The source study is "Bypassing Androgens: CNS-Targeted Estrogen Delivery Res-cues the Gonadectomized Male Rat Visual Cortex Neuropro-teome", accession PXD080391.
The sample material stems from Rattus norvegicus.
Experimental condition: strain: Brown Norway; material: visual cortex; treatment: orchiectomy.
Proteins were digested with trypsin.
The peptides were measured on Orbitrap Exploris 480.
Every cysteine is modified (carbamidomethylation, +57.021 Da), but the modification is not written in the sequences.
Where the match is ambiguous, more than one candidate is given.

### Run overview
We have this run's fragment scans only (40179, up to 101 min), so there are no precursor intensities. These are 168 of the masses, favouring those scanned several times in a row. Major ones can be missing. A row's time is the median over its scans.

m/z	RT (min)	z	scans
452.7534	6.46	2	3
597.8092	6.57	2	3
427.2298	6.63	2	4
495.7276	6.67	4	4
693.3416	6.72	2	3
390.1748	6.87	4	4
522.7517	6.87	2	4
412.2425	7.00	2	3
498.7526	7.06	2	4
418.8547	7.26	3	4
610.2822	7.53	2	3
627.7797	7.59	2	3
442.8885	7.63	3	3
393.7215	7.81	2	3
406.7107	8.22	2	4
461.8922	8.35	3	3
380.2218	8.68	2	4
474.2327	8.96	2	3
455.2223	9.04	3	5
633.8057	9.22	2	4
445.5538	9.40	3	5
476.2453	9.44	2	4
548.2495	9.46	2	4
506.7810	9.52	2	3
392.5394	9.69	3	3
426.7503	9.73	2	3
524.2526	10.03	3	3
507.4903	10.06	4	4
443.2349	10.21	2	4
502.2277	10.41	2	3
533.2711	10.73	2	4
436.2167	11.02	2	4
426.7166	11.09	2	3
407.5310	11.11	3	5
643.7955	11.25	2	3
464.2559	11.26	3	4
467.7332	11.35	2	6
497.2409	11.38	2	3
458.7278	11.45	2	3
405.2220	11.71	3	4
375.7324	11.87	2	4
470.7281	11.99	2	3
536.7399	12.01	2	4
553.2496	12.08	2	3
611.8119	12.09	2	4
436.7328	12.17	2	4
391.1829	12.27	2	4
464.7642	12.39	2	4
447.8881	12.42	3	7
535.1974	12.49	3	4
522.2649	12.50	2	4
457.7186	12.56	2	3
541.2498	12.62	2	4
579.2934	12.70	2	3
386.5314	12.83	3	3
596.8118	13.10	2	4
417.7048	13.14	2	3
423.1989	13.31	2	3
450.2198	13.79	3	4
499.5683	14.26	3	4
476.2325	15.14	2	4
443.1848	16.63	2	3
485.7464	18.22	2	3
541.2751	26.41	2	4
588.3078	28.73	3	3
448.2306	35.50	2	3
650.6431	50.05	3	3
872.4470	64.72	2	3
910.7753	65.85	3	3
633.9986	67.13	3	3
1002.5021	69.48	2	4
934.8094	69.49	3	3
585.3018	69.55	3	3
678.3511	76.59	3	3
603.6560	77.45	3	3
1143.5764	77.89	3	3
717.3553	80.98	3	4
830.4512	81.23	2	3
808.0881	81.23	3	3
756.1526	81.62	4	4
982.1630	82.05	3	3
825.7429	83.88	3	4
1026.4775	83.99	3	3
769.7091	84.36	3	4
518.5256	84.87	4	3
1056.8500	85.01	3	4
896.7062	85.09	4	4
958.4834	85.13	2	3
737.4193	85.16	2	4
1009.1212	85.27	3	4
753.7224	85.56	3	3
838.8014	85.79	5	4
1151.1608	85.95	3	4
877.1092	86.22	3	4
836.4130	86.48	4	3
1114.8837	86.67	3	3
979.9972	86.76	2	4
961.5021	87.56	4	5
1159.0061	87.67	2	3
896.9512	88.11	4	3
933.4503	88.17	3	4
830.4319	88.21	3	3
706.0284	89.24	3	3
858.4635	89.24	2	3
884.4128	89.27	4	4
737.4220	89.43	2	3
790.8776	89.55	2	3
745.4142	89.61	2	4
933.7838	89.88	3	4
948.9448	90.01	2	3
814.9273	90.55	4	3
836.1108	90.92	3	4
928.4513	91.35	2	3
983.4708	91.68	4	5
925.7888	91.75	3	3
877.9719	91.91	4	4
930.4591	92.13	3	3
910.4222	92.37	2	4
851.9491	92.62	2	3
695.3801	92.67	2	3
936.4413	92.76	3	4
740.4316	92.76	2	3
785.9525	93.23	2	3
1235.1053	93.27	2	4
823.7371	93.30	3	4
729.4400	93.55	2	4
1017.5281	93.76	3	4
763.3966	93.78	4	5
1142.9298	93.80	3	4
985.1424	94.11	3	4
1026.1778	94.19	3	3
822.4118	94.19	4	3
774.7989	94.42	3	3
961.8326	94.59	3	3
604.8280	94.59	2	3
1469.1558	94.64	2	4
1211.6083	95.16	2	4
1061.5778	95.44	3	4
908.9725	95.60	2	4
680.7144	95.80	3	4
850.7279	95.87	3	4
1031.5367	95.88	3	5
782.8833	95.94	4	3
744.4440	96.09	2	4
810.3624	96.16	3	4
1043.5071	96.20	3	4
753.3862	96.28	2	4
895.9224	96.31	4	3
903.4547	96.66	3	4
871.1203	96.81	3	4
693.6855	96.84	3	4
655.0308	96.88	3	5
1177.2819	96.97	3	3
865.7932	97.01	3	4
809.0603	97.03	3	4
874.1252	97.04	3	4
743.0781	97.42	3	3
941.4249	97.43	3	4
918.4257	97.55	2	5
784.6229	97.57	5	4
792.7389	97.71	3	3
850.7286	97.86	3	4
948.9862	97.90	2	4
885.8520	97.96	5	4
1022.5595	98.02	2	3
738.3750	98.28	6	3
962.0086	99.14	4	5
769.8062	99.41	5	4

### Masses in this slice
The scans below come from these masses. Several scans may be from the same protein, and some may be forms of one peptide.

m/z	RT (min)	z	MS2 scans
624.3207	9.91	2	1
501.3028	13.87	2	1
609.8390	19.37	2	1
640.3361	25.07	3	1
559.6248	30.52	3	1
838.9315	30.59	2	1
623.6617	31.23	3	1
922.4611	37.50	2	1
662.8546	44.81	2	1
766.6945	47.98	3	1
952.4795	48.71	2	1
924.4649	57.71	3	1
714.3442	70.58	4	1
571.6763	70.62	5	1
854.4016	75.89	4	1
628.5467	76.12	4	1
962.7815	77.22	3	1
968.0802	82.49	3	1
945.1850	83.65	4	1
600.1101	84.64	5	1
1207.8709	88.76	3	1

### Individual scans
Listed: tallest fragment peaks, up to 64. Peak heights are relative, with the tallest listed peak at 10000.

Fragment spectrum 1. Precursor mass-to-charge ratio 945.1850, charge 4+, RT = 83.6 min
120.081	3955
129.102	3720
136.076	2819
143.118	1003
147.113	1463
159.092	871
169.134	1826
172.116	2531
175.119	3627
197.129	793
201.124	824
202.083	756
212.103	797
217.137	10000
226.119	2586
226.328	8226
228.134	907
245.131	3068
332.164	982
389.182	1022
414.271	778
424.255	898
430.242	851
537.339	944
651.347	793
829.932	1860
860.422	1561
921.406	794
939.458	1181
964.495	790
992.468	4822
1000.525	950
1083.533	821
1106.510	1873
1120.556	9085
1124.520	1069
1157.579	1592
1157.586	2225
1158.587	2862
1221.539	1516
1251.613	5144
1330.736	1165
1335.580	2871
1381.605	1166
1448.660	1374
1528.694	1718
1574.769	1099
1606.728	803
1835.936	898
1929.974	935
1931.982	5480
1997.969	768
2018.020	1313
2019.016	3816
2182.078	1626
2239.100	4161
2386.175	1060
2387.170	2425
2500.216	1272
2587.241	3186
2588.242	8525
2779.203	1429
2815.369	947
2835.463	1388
Proposed peptide: ALKELDQTTPQYMENMEQVFEQCQQFEEKR (0.60)
Fragment annotation: F immonium 120.081, y1 175.119, Y immonium 136.076, y8-H2O 1106.510, y11 1528.694, y10 1381.605, y8 1124.520, b9 1000.525, b5-H2O 537.339, b4-H2O 424.255, y7 964.495
Further peaks fit a co-eluting peptide: MLSGGFGYSPFLSITDGNMPATRPASR, 3+, precursor 944.13. Ions: b2 245.131, b3 332.164, y4 430.242, y11 1157.586, y19 2018.020

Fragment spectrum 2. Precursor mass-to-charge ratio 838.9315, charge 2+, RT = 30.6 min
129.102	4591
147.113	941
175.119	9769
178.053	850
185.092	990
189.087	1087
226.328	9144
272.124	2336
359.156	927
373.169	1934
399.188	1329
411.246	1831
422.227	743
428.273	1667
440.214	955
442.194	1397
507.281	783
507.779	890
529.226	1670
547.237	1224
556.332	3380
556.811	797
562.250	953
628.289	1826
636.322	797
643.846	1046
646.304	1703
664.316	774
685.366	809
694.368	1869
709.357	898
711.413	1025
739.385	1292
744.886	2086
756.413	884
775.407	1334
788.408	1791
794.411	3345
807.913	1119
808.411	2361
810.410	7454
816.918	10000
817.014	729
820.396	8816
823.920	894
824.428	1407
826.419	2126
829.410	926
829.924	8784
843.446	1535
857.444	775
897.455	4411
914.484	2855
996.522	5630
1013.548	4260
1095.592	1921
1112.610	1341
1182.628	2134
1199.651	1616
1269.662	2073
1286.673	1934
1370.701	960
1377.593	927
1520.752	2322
Proposed peptide: TSTTSSVVASAEQPRR (0.99)
Fragment annotation: y1 175.119, precursor-H2O^2+ 829.924, y9-NH3 996.522, y8-NH3 897.455, y9 1013.548, y4 556.332, y8 914.484, b3-H2O 272.124, y11-NH3 1182.628, y7-NH3 826.419, y14^2+ 744.886, y12-NH3 1269.662, b4-H2O 373.169, y12 1286.673, y10-NH3 1095.592, y13^2+ 694.368, y3-NH3 411.246, y15^2+ 788.408, b7-H2O 646.304, y3 428.273, y11 1199.651, y7 843.446, y10 1112.610, y6-NH3 739.385, b6-H2O 547.237, b2 189.087, y12^2+ 643.846, y13-NH3 1370.701, int(ASAE) 359.156, y9^2+ iso1 507.779, y6 756.413, y5 685.366, a7 636.322, y10^2+ 556.811, y9^2+ 507.281, b7 664.316

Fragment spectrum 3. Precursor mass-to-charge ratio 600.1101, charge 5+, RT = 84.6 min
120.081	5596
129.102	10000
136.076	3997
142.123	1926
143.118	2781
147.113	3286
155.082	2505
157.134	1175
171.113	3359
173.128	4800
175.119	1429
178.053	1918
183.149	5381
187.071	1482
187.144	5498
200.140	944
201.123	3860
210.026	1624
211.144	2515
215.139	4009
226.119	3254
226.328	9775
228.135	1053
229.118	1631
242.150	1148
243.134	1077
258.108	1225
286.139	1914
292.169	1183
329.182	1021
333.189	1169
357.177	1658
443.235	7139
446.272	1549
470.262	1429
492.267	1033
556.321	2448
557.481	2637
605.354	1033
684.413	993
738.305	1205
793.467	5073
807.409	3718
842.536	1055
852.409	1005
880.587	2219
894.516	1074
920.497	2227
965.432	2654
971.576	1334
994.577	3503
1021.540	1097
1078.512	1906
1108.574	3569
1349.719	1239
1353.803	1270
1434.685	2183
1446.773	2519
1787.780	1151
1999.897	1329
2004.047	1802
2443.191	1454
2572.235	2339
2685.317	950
Proposed peptide: LTPLEACAHSFFDELRDPNVKLPNGR (0.90)
Fragment annotation: y4 443.235, F immonium 120.081, a2 187.144, b2 215.139, y9 994.577, y5 556.321, y22 2572.235, y21 2443.191, y1 175.119, y6 684.413, y23 2685.317

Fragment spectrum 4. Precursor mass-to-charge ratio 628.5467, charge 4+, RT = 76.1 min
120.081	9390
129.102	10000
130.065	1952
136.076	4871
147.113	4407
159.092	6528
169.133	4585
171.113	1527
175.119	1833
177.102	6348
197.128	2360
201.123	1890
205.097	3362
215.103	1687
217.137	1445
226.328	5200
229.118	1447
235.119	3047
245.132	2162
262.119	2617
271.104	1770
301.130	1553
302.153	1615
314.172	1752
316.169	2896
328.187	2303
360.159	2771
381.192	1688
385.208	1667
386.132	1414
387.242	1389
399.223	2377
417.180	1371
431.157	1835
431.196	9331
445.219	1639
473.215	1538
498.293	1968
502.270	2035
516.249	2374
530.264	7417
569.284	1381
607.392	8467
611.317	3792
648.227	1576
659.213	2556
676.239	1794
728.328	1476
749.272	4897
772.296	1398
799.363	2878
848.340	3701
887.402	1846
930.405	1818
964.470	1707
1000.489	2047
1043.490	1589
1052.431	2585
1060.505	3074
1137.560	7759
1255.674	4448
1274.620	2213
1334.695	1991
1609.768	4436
Proposed peptide: WDEMNILATYHPADKDYGLMK (0.90)
Fragment annotation: y1-H2O 129.102, y10 1137.560, W immonium 159.092, Y immonium 136.076, y14 1609.768, y1 147.113, y5 611.317, b5-NH3 659.213, y11 1274.620, b3 431.157, b5 676.239, int(GLM) 302.153, int(ATYH) 473.215, b6-NH3 772.296, y10^2+ 569.284

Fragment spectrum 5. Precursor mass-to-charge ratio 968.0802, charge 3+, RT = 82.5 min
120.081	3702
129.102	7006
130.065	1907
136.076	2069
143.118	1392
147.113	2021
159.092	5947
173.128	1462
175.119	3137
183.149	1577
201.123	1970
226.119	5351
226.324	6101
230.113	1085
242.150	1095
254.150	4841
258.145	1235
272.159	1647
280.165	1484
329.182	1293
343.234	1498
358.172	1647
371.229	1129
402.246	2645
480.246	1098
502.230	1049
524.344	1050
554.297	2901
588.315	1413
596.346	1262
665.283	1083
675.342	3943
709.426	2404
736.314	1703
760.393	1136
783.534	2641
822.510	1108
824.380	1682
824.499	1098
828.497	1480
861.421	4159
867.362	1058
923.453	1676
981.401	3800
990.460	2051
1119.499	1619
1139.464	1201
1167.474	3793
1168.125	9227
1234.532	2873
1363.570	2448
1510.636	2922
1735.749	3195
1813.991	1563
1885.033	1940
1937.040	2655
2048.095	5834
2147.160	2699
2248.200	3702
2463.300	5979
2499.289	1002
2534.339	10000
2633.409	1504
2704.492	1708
Proposed peptide: ANHGPGMAMNWPQFEDEEWSADLNR (0.99)
Fragment annotation: W immonium 159.092, y7 861.421, y6 675.342, b10 981.401, b11 1167.474, F immonium 120.081, y14 1735.749, y1 175.119, y12 1510.636, y10 1234.532, y3 402.246, y11 1363.570, y8 990.460, b8 736.314, y9 1119.499, y5 588.315, b7 665.283, b9 867.362, int(PQFE) 502.230
Further peaks fit a co-eluting peptide: LSAVAQSTVYAFSARPLAGGEPVSLGSLR, 3+, precursor 968.86. Ions: b2 201.123, b3 272.159, b4 371.229, y8 828.497, y18 1813.991, y19 1885.033, y20 2048.095, y21 2147.160, y22 2248.200, y24 2463.300, y25 2534.339, y26 2633.409

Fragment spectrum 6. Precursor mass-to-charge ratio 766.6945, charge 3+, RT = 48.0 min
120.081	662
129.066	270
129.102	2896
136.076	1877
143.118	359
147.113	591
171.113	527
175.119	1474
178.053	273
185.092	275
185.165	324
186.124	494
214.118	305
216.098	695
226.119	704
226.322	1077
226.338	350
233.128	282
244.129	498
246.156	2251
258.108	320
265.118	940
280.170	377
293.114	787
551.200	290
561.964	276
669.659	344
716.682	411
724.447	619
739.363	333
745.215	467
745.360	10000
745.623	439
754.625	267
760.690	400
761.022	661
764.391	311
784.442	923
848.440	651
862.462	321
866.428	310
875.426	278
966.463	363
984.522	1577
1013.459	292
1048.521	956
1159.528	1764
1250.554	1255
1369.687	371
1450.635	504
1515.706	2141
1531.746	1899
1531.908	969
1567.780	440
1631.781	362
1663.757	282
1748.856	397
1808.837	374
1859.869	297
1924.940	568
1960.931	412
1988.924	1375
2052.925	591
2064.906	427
Proposed peptide: YEEEVLSREDAEGRLM[+15.9949]EAR (0.90)
Fragment annotation: precursor-CH4SO^3+ 745.360, y2 246.156, Y immonium 136.076, y9-CH4SO 984.522, y1 175.119, y17-NH3 1988.924, b10 1250.554, y9 1048.521, a2 265.118, y7-CH4SO 784.442, b2 293.114, precursor-NH3^3+ 761.022, y7 848.440, b17 2052.925, b12 1450.635, precursor-H2O^3+ 760.690, y14-NH3 1631.781, int(AEG) 258.108, b16-CH4SO 1859.869, b4 551.200, b14 1663.757

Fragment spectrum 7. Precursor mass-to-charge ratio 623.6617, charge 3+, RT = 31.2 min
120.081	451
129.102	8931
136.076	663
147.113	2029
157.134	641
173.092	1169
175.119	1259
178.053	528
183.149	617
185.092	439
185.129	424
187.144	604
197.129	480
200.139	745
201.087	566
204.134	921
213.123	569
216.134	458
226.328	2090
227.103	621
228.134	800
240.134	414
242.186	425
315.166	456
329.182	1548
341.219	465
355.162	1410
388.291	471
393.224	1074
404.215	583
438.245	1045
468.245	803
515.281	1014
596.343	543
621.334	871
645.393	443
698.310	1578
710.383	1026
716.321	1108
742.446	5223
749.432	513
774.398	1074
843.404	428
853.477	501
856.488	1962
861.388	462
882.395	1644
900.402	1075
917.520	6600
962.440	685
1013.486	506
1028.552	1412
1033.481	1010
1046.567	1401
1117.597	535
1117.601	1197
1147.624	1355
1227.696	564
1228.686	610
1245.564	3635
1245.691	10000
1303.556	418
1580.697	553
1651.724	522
Proposed peptide: EANSKADPSLNPEQLKK (0.99)
Fragment annotation: y1-H2O 129.102, y6 742.446, y1 147.113, y7 856.488, b9-H2O 882.395, b7-H2O 698.310, int(PEQ) 355.162, a2 173.092, b7 716.321, b9 900.402, int(PEQL) 468.245, b2 201.087, int(PEQLK) 596.343, b10 1013.486, y3 388.291, int(KAD) 315.166, y5 645.393

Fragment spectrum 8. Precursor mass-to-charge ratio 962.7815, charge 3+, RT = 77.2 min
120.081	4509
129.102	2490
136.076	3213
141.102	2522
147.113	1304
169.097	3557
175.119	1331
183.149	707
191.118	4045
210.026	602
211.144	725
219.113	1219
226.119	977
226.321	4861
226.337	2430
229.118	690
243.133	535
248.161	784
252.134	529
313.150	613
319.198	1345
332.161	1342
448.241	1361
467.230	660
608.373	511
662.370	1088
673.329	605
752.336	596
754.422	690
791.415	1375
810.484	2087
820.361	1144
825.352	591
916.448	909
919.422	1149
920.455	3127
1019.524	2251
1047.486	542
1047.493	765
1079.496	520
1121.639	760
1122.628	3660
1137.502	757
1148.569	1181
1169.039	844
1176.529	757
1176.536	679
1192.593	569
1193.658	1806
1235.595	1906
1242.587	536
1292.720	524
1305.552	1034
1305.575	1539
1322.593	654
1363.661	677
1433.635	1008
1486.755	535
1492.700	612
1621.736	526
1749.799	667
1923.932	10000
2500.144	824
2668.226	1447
Proposed peptide: AFPAYYTSHVQEEQSEVEETIEATK (0.99)
Fragment annotation: F immonium 120.081, a2 191.118, Y immonium 136.076, y8 920.455, y1-H2O 129.102, y9 1019.524, y11 1235.595, y23 2668.226, y7 791.415, y4 448.241, y3 319.198, int(PAY) 332.161, y1 147.113, b2 219.113, y10 1148.569, y6 662.370, y20^2+ 1169.039, y21 2500.144, y2 248.161, y12 1363.661, y15 1749.799, y13 1492.700, y12-H2O^2+ 673.329, y14 1621.736

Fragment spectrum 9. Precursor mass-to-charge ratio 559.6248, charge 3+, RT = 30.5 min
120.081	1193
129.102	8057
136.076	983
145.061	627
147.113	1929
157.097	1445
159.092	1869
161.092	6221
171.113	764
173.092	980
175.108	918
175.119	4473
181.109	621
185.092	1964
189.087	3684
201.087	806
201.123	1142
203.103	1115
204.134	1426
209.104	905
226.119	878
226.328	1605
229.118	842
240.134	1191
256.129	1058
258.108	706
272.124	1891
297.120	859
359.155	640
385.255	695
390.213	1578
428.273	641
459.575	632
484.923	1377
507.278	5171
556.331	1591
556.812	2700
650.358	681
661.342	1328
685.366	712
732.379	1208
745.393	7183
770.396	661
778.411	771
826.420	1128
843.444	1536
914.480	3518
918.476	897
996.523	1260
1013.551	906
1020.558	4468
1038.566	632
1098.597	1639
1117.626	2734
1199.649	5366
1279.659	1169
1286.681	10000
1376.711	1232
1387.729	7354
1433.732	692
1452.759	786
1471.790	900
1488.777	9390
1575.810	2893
The same neutral mass as scan 2, in a different charge state and at about the same time. Shared peaks include scan 2's y4, y7, y8, y9, y9^2+, y10^2+, y11 and y12.
Proposed peptide: TSTTSSVVASAEQPRR (0.99)
Fragment annotation: y12 1286.681, y14 1488.777, y13 1387.729, a2 161.092, y11 1199.649, y9^2+ 507.278, y1 175.119, b2 189.087, y8 914.480, y15 1575.810, y10^2+ 556.812, int(TT-H2O) 185.092, b3-H2O 272.124, y4 556.331, y7 843.444, y9-NH3 996.523, y7-NH3 826.420, int(TT) 203.103, int(AE-CO) 173.092, int(TT-CO) 175.108, y9 1013.551, int(QP) 226.119, int(AE) 201.087, int(VA) 171.113, int(EQ) 258.108, y3 428.273, int(ASAE) 359.155

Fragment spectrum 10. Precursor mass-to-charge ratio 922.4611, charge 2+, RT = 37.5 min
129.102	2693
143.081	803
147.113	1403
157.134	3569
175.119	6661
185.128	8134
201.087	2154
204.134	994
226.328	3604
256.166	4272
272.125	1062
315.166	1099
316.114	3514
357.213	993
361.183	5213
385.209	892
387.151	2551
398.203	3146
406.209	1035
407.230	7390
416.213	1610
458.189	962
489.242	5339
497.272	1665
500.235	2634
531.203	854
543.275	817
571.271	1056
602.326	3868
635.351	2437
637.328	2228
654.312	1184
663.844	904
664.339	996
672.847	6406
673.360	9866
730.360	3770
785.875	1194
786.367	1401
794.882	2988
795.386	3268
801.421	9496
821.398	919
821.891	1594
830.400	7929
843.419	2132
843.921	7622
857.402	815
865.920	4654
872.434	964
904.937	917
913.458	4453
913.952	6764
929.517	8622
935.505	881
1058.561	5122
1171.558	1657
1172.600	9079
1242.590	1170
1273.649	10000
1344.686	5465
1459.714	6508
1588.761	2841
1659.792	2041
Proposed peptide: LAAEDATNEKQALQGER (0.99)
Fragment annotation: y11 1273.649, y6 673.360, y7 801.421, y10 1172.600, y8 929.517, b2 185.128, y15^2+ 830.400, precursor-NH3^2+ 913.952, y1 175.119, y13 1459.714, y12^2+ 672.847, y12 1344.686, y4 489.242, y3 361.183, y9 1058.561, y16^2+ 865.920, precursor-H2O^2+ 913.458, b3 256.166, y5 602.326, y13^2+ 730.360, a2 157.134, int(AED) 316.114, y14^2+ iso1 795.386, y14^2+ 794.882, y14 1588.761, b5 500.235, int(AAED) 387.151, y11^2+ 637.328, int(AE) 201.087, y15 1659.792, b11 1171.558, y15-NH3^2+ 821.891, b8 786.367, y14-H2O^2+ 785.875, b7-H2O 654.312, b12 1242.590, int(AAE) 272.125, b6 571.271, y12-NH3^2+ 664.339, a4 357.213, y15-H2O^2+ 821.398, y12-H2O^2+ 663.844, b4 385.209, a6 543.275, y16-NH3^2+ 857.402, int(AA) 143.081

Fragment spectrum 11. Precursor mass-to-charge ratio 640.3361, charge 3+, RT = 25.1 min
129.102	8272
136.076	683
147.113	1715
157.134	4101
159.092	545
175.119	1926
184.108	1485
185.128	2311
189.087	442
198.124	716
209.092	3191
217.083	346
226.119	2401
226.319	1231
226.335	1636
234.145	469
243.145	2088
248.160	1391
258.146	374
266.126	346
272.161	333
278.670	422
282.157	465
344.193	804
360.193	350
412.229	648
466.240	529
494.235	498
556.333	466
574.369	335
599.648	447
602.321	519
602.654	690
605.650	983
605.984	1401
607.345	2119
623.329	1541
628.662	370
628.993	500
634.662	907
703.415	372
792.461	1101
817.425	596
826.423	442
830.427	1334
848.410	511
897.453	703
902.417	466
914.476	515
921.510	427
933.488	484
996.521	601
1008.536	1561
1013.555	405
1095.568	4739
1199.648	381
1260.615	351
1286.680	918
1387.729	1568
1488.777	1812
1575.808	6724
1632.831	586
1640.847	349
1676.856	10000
Relative to scan 9, this peptide measures about 242.13 Da heavier. Shared peaks include scan 9's y4, y8, y9, y11, y12, y13, y14 and y15.
Proposed peptide: NKTSTTSSVVASAEQPRR (0.99)
Fragment annotation: y16 1676.856, y15 1575.808, b2-NH3 226.119, b2 243.145, y1 175.119, y14 1488.777, y13 1387.729, y12 1286.680, precursor-NH3^3+ 634.662, b3 344.193, y8-NH3 897.453, y17^3+ iso1 602.654, y9-NH3 996.521, y17^3+ 602.321, y8 914.476, y4 556.333, y7-NH3 826.423, y4^2+ 278.670, y9 1013.555, y11 1199.648, int(VAS) 258.146

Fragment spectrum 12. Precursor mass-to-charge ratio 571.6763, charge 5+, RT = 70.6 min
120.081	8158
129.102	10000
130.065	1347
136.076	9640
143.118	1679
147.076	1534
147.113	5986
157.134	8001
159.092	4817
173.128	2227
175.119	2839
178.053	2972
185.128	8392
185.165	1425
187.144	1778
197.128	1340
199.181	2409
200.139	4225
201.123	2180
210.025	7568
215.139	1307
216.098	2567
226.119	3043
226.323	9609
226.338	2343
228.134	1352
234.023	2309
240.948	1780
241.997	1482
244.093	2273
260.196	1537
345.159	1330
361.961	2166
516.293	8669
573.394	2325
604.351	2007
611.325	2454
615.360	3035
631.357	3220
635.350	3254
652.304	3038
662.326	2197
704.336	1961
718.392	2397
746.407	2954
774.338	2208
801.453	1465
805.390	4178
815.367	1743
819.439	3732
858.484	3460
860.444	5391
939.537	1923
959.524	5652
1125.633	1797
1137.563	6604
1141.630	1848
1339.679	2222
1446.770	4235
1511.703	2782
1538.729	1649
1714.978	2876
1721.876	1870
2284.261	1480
Relative to scan 4, the neutral mass is about 343.19 Da heavier. The peaks in common include scan 4's y1, y5 and y10. Moved by the same mass: scan 4's b3 to 774.338 (b6 here).
Proposed peptide: SQKWDEMNILATYHPADKDYGLMK (0.90)
Fragment annotation: y1-H2O 129.102, Y immonium 136.076, y10 1137.563, y1 147.113, W immonium 159.092, y14^2+ 805.390, b2 216.098, y5 611.325, b6 774.338, y13 1538.729

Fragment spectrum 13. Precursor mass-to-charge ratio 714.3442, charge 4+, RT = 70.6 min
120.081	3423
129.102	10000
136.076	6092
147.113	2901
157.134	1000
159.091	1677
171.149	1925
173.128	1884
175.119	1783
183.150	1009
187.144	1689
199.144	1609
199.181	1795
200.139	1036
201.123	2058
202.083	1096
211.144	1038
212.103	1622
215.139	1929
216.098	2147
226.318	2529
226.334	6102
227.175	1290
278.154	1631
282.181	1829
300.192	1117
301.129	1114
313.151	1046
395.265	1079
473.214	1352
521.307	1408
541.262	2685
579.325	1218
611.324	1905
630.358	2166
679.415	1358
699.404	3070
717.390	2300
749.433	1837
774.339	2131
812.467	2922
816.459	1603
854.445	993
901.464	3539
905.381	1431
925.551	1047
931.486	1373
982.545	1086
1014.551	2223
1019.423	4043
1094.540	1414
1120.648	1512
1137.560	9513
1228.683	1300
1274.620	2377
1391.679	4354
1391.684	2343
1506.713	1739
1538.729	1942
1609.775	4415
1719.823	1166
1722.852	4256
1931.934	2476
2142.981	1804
Same neutral mass as scan 12, at another charge and at about the same time. The peaks in common include that scan's b2, b6, y1, y5, y10 and y13.
Proposed peptide: SQKWDEMNILATYHPADKDYGLMK (0.99)
Fragment annotation: y1-H2O 129.102, y10 1137.560, Y immonium 136.076, y14 1609.775, y15 1722.852, b8 1019.423, y1 147.113, y11 1274.620, b2 216.098, b6 774.339, y13 1538.729, y5 611.324, W immonium 159.091, y2 278.154, b7 905.381, int(ATYH) 473.214, y7 854.445

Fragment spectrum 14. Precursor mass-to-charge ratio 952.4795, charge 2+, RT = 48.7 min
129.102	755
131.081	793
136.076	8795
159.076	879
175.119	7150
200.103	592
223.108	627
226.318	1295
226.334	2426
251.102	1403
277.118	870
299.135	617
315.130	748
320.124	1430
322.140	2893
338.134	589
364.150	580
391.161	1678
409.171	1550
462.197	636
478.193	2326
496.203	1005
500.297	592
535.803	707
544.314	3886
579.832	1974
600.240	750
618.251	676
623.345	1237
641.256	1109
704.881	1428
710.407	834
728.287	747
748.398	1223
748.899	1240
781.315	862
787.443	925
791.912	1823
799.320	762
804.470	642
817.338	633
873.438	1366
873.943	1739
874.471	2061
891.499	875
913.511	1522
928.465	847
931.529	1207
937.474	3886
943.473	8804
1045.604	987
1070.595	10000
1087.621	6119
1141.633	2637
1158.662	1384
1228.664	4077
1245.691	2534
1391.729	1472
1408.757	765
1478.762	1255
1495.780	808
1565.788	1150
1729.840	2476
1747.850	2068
Proposed peptide: SAYSSYSAPVSSSLSVRR (0.99)
Fragment annotation: y10-NH3 1070.595, precursor-H2O^2+ 943.473, Y immonium 136.076, y1 175.119, y10 1087.621, y12-NH3 1228.664, y10^2+ 544.314, b3 322.140, y11-NH3 1141.633, y12 1245.691, b17 1729.840, b5-H2O 478.193, y8-NH3 874.471, y11^2+ 579.832, y15^2+ 791.912, y16^2+ iso1 873.943, b4-H2O 391.161, b4 409.171, y13-NH3 1391.729, int(YSS-H2O) 320.124, y13^2+ 704.881, int(YS) 251.102, y11 1158.662, y16^2+ 873.438, y14-NH3 1478.762, y14^2+ iso1 748.899, y12^2+ 623.345, y14^2+ 748.398, y15-NH3 1565.788, b6-H2O 641.256, b5 496.203, y7-NH3 787.443, b2 159.076, y8 891.499, y14 1495.780, a2 131.081, y13 1408.757, b8-H2O 799.320, b7-H2O 728.287, y10-NH3^2+ 535.803, y7 804.470, b8 817.338, int(YS-CO) 223.108, y4-NH3 500.297, int(YSS) 338.134

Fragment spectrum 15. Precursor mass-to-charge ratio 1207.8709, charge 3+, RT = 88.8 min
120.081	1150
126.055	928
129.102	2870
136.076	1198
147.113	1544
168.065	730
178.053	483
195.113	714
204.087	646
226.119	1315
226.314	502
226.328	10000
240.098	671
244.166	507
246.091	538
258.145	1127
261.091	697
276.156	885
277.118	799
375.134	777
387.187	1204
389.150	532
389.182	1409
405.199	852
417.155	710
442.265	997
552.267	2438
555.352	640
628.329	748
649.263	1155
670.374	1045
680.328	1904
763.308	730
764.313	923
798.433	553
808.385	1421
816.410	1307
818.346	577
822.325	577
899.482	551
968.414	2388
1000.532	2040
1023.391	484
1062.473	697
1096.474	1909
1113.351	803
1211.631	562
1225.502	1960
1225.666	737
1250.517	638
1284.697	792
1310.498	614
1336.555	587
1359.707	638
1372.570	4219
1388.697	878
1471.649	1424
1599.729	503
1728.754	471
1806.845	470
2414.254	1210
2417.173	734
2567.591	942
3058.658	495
Proposed peptide: ALKELDQTTPQYMENMEQVFEQCQQFEEK (0.90)
Fragment annotation: y10 1372.570, y1-H2O 129.102, y4 552.267, y7 968.414, b9 1000.532, y9 1225.502, y8 1096.474, y5 680.328, y1 147.113, y11 1471.649, y6 808.385, int(PQY) 389.182, int(PQ) 226.119, y3-H2O 387.187, Y immonium 136.076, int(PQYME) 649.263, F immonium 120.081, y2-H2O 258.145, b6 670.374, b4 442.265, y2 276.156, b12 1388.697, y3 405.199, int(FE) 277.118, int(MEN) 375.134, int(PQYMEN) 763.308, int(QCQ) 417.155, int(ME) 261.091, b5 555.352, b7 798.433, b8 899.482, int(NM) 246.091, int(MEQ) 389.150, y12 1599.729, y13 1728.754

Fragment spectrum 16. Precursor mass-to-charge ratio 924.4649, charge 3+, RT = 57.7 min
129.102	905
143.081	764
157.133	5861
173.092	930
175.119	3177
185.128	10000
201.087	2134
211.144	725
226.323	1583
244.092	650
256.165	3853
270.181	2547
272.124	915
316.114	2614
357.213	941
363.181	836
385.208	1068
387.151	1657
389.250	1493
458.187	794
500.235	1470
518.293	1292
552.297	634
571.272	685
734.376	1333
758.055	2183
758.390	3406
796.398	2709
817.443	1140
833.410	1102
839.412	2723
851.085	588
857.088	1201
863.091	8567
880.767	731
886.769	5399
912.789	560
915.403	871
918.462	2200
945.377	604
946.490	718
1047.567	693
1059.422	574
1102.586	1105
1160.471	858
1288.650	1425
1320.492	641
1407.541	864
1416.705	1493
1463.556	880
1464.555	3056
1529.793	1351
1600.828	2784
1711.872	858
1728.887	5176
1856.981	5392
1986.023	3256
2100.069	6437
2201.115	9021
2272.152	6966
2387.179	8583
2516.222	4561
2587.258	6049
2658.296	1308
Compared with scan 10, this peptide measures about 927.47 Da heavier. Recurring here: that scan's b2, b3, b4, b5, b6 and y1. Shifted by that mass: that scan's y3 to 1288.650 (y11 here), y4 to 1416.705 (y12 here), y5 to 1529.793 (y13 here), y6 to 1600.828 (y14 here), y7 to 1728.887 (y15 here).
Proposed peptide: LAAEDATNEKQALQGEREGLEETLR (0.99)
Fragment annotation: b2 185.128, y19 2201.115, y21 2387.179, y23^3+ 863.091, y20 2272.152, y18 2100.069, y23 2587.258, a2 157.133, y24^3+ 886.769, y16 1856.981, y15 1728.887, y22 2516.222, b3 256.165, y17 1986.023, y1 175.119, y14 1600.828, y22^3+ 839.412, int(AED) 316.114, precursor-H2O^3+ 918.462, int(AE) 201.087, int(AAED) 387.151, y3 389.250, y12 1416.705, b5 500.235, y11 1288.650, y13 1529.793, y24 2658.296, y4 518.293, y7 817.443, y9 1102.586, b4 385.208, a4 357.213, int(AT) 173.092, int(AAE) 272.124, b9 915.403, y15-NH3 1711.872, int(AA) 143.081, y8 946.490, b6 571.272, int(NE) 244.092

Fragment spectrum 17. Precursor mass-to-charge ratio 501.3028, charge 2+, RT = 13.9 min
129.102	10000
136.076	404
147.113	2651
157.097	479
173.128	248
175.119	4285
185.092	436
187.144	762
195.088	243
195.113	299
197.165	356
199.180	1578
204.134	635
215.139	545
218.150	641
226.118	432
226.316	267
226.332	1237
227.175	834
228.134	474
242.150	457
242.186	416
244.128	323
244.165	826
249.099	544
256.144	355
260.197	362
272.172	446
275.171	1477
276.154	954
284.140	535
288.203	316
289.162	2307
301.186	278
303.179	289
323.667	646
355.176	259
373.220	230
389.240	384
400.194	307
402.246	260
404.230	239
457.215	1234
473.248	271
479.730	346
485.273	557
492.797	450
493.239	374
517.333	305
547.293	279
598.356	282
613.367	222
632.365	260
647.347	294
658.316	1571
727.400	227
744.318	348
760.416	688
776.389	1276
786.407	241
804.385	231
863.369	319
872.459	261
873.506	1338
Proposed peptide: KLQDKIEK (0.99)
Fragment annotation: y1-H2O 129.102, y1 147.113, y7 873.506, y2 276.154, y6 760.416, b4 485.273, b2 242.186, y3 389.240, y4 517.333, y5 632.365, b5 613.367

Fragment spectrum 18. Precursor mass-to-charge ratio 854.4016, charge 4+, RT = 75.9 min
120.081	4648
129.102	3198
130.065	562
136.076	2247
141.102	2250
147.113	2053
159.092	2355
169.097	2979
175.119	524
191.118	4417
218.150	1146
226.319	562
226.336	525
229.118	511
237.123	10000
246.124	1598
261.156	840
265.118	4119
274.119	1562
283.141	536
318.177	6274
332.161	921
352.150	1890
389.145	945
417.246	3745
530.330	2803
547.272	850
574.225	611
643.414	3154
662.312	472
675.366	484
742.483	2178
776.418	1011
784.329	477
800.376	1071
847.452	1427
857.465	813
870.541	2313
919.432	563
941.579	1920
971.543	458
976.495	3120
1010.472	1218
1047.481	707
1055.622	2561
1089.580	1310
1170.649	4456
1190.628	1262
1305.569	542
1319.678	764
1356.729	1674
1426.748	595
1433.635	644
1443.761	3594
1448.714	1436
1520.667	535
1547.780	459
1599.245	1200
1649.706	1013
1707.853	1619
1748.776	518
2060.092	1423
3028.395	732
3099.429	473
Compared with scan 8, this peptide measures about 528.25 Da heavier. Shared peaks include scan 8's y1. Moved by the same mass: that scan's y2 to 776.418 (y7 here), y3 to 847.452 (y8 here), y4 to 976.495 (y9 here), y6 to 1190.628 (y11 here), y7 to 1319.678 (y12 here).
Proposed peptide: AFPAYYTSHVQEEQSEVEETIEATKAEEAK (0.90)
Fragment annotation: F immonium 120.081, a2 191.118, y1-H2O 129.102, y9 976.495, Y immonium 136.076, y1 147.113, y13 1448.714, y8 847.452, y10 1089.580, y11 1190.628, y2 218.150, y7 776.418, int(PAY) 332.161, y5 547.272, y12 1319.678, y26 3028.395, y6 675.366, y27 3099.429, y14 1547.780
Further peaks fit a co-eluting peptide: TYSWDNAQVLLVGNK, 2+, precursor 854.44. Ions: y2 261.156, b2 265.118, y3 318.177, b3 352.150, y4 417.246, y5 530.330, y6 643.414, y7 742.483, y8 870.541, y9 941.579, y10 1055.622, y11 1170.649, y12 1356.729, y13 1443.761

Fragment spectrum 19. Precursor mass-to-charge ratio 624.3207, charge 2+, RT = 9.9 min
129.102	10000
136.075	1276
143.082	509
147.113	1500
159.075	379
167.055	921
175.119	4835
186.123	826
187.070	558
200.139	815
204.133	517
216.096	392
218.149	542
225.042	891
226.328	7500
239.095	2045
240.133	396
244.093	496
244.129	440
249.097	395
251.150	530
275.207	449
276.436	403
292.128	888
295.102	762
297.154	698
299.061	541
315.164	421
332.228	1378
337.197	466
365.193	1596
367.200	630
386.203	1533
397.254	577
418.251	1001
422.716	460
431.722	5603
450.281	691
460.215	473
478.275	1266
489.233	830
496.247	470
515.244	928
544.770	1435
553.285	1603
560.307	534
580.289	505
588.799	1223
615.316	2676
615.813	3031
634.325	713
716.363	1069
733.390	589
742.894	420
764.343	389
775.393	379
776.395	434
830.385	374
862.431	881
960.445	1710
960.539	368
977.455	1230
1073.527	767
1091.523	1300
Proposed peptide: AAKDEVSESRR (0.99)
Fragment annotation: y7^2+ 431.722, y1 175.119, precursor-NH3^2+ 615.813, precursor-H2O^2+ 615.316, y8-NH3 960.445, y9^2+ 553.285, b4 386.203, y9-NH3^2+ 544.770, y8 977.455, y10^2+ 588.799, y6-NH3 716.363, y3 418.251, b5 515.244, y7 862.431, y8^2+ 489.233, int(AK) 200.139, b10 1073.527, y5 634.325, y6^2+ 367.200, y6 733.390, b2 143.082, y10-NH3^2+ 580.289, int(SESR) 460.215, y7-H2O^2+ 422.716, int(KD) 244.129, int(AKD) 315.164, b8 830.385

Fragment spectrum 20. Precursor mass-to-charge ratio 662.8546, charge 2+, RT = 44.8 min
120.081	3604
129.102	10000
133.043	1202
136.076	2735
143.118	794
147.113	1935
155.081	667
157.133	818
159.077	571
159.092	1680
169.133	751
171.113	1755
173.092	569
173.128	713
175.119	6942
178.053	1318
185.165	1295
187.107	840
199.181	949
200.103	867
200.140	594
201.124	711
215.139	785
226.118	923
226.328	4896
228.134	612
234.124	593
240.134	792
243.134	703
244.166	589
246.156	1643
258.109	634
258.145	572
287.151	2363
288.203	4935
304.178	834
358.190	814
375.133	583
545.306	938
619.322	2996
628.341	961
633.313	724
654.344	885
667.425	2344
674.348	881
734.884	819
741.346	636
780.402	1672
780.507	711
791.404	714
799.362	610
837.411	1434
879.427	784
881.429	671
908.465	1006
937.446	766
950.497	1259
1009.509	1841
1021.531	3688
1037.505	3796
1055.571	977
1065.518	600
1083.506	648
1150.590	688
Proposed peptide: FRALYEQEIR (0.99)
Fragment annotation: y1 175.119, y2 288.203, b8 1037.505, y8 1021.531, F immonium 120.081, Y immonium 136.076, b2-NH3 287.151, a8 1009.509, b6 780.402, y6 837.411, y7 950.497, b7 908.465, y4 545.306, precursor-NH3^2+ 654.344, y5 674.348, b2 304.178, b3-NH3 358.190, b9 1150.590

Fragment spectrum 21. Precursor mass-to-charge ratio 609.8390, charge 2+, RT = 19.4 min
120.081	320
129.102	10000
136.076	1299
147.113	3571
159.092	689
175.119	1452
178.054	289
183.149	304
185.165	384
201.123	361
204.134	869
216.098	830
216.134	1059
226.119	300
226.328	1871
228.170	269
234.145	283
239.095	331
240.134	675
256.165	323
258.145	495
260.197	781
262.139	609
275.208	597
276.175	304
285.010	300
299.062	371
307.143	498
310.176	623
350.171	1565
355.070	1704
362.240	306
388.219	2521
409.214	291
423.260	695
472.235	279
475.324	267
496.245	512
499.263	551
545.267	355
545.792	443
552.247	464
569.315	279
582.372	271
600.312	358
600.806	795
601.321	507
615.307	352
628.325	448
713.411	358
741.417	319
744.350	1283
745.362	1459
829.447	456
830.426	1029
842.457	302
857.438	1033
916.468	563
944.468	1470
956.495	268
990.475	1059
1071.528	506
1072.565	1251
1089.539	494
Proposed peptide: RTVEEELSKK (0.99)
Fragment annotation: y1-H2O 129.102, y1 147.113, b8 944.468, b6 744.350, b9 1072.565, b7 857.438, y2 275.208, a8 916.468, precursor-NH3^2+ 601.321, a7 829.447, b5 615.307, y3 362.240, y4 475.324

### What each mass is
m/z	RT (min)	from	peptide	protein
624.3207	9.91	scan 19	AAKDEVSESRR	Nefl
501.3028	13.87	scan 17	KLQDKIEK	Pacsin2
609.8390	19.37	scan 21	RTVEEELSKK	Ppp1r2
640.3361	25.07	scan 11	NKTSTTSSVVASAEQPRR	Ppp1r2
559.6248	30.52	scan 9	TSTTSSVVASAEQPRR	Ppp1r2
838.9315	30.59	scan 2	TSTTSSVVASAEQPRR	Ppp1r2
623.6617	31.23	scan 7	EANSKADPSLNPEQLKK	Pacsin2
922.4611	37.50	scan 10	LAAEDATNEKQALQGER	Nefl
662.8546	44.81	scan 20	FRALYEQEIR	Nefl
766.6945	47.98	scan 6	YEEEVLSREDAEGRLM[+15.9949]EAR	Nefl
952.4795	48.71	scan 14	SAYSSYSAPVSSSLSVRR	Nefl
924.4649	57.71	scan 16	LAAEDATNEKQALQGEREGLEETLR	Nefl
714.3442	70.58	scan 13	SQKWDEMNILATYHPADKDYGLMK	Ppp1r2
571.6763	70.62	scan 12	SQKWDEMNILATYHPADKDYGLMK	Ppp1r2
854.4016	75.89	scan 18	AFPAYYTSHVQEEQSEVEETIEATKAEEAK	Nefl
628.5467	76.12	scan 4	WDEMNILATYHPADKDYGLMK	Ppp1r2
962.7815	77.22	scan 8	AFPAYYTSHVQEEQSEVEETIEATK	Nefl
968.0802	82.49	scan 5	ANHGPGMAMNWPQFEDEEWSADLNR	Pacsin2
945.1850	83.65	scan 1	ALKELDQTTPQYMENMEQVFEQCQQFEEKR (uncertain)	Pacsin2, if the peptide is right
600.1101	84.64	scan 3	LTPLEACAHSFFDELRDPNVKLPNGR	Gsk3b
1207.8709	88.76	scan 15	ALKELDQTTPQYMENMEQVFEQCQQFEEK	Pacsin2

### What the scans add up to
- Scans 2, 4, 9, 11, 12, 13 and 21: 5 peptides of Protein phosphatase inhibitor 2 (Ppp1r2, P50411). These scans cover residues 17-67 of its 205 residues.
- Scans 5, 7, 15 and 17: 4 peptides of Protein kinase C and casein kinase substrate in neurons 2 protein (Pacsin2, Q9QY17). These scans cover residues 173-196, 211-239 and 288-312 of its 488 residues. Scan 1 may belong here too.
- Scans 6, 8, 10, 14, 16, 18, 19 and 20: 8 peptides of Neurofilament light polypeptide (Nefl, P19527). These scans cover residues 38-55, 135-144, 148-172, 178-196, 301-311 and 439-468 of its 542 residues.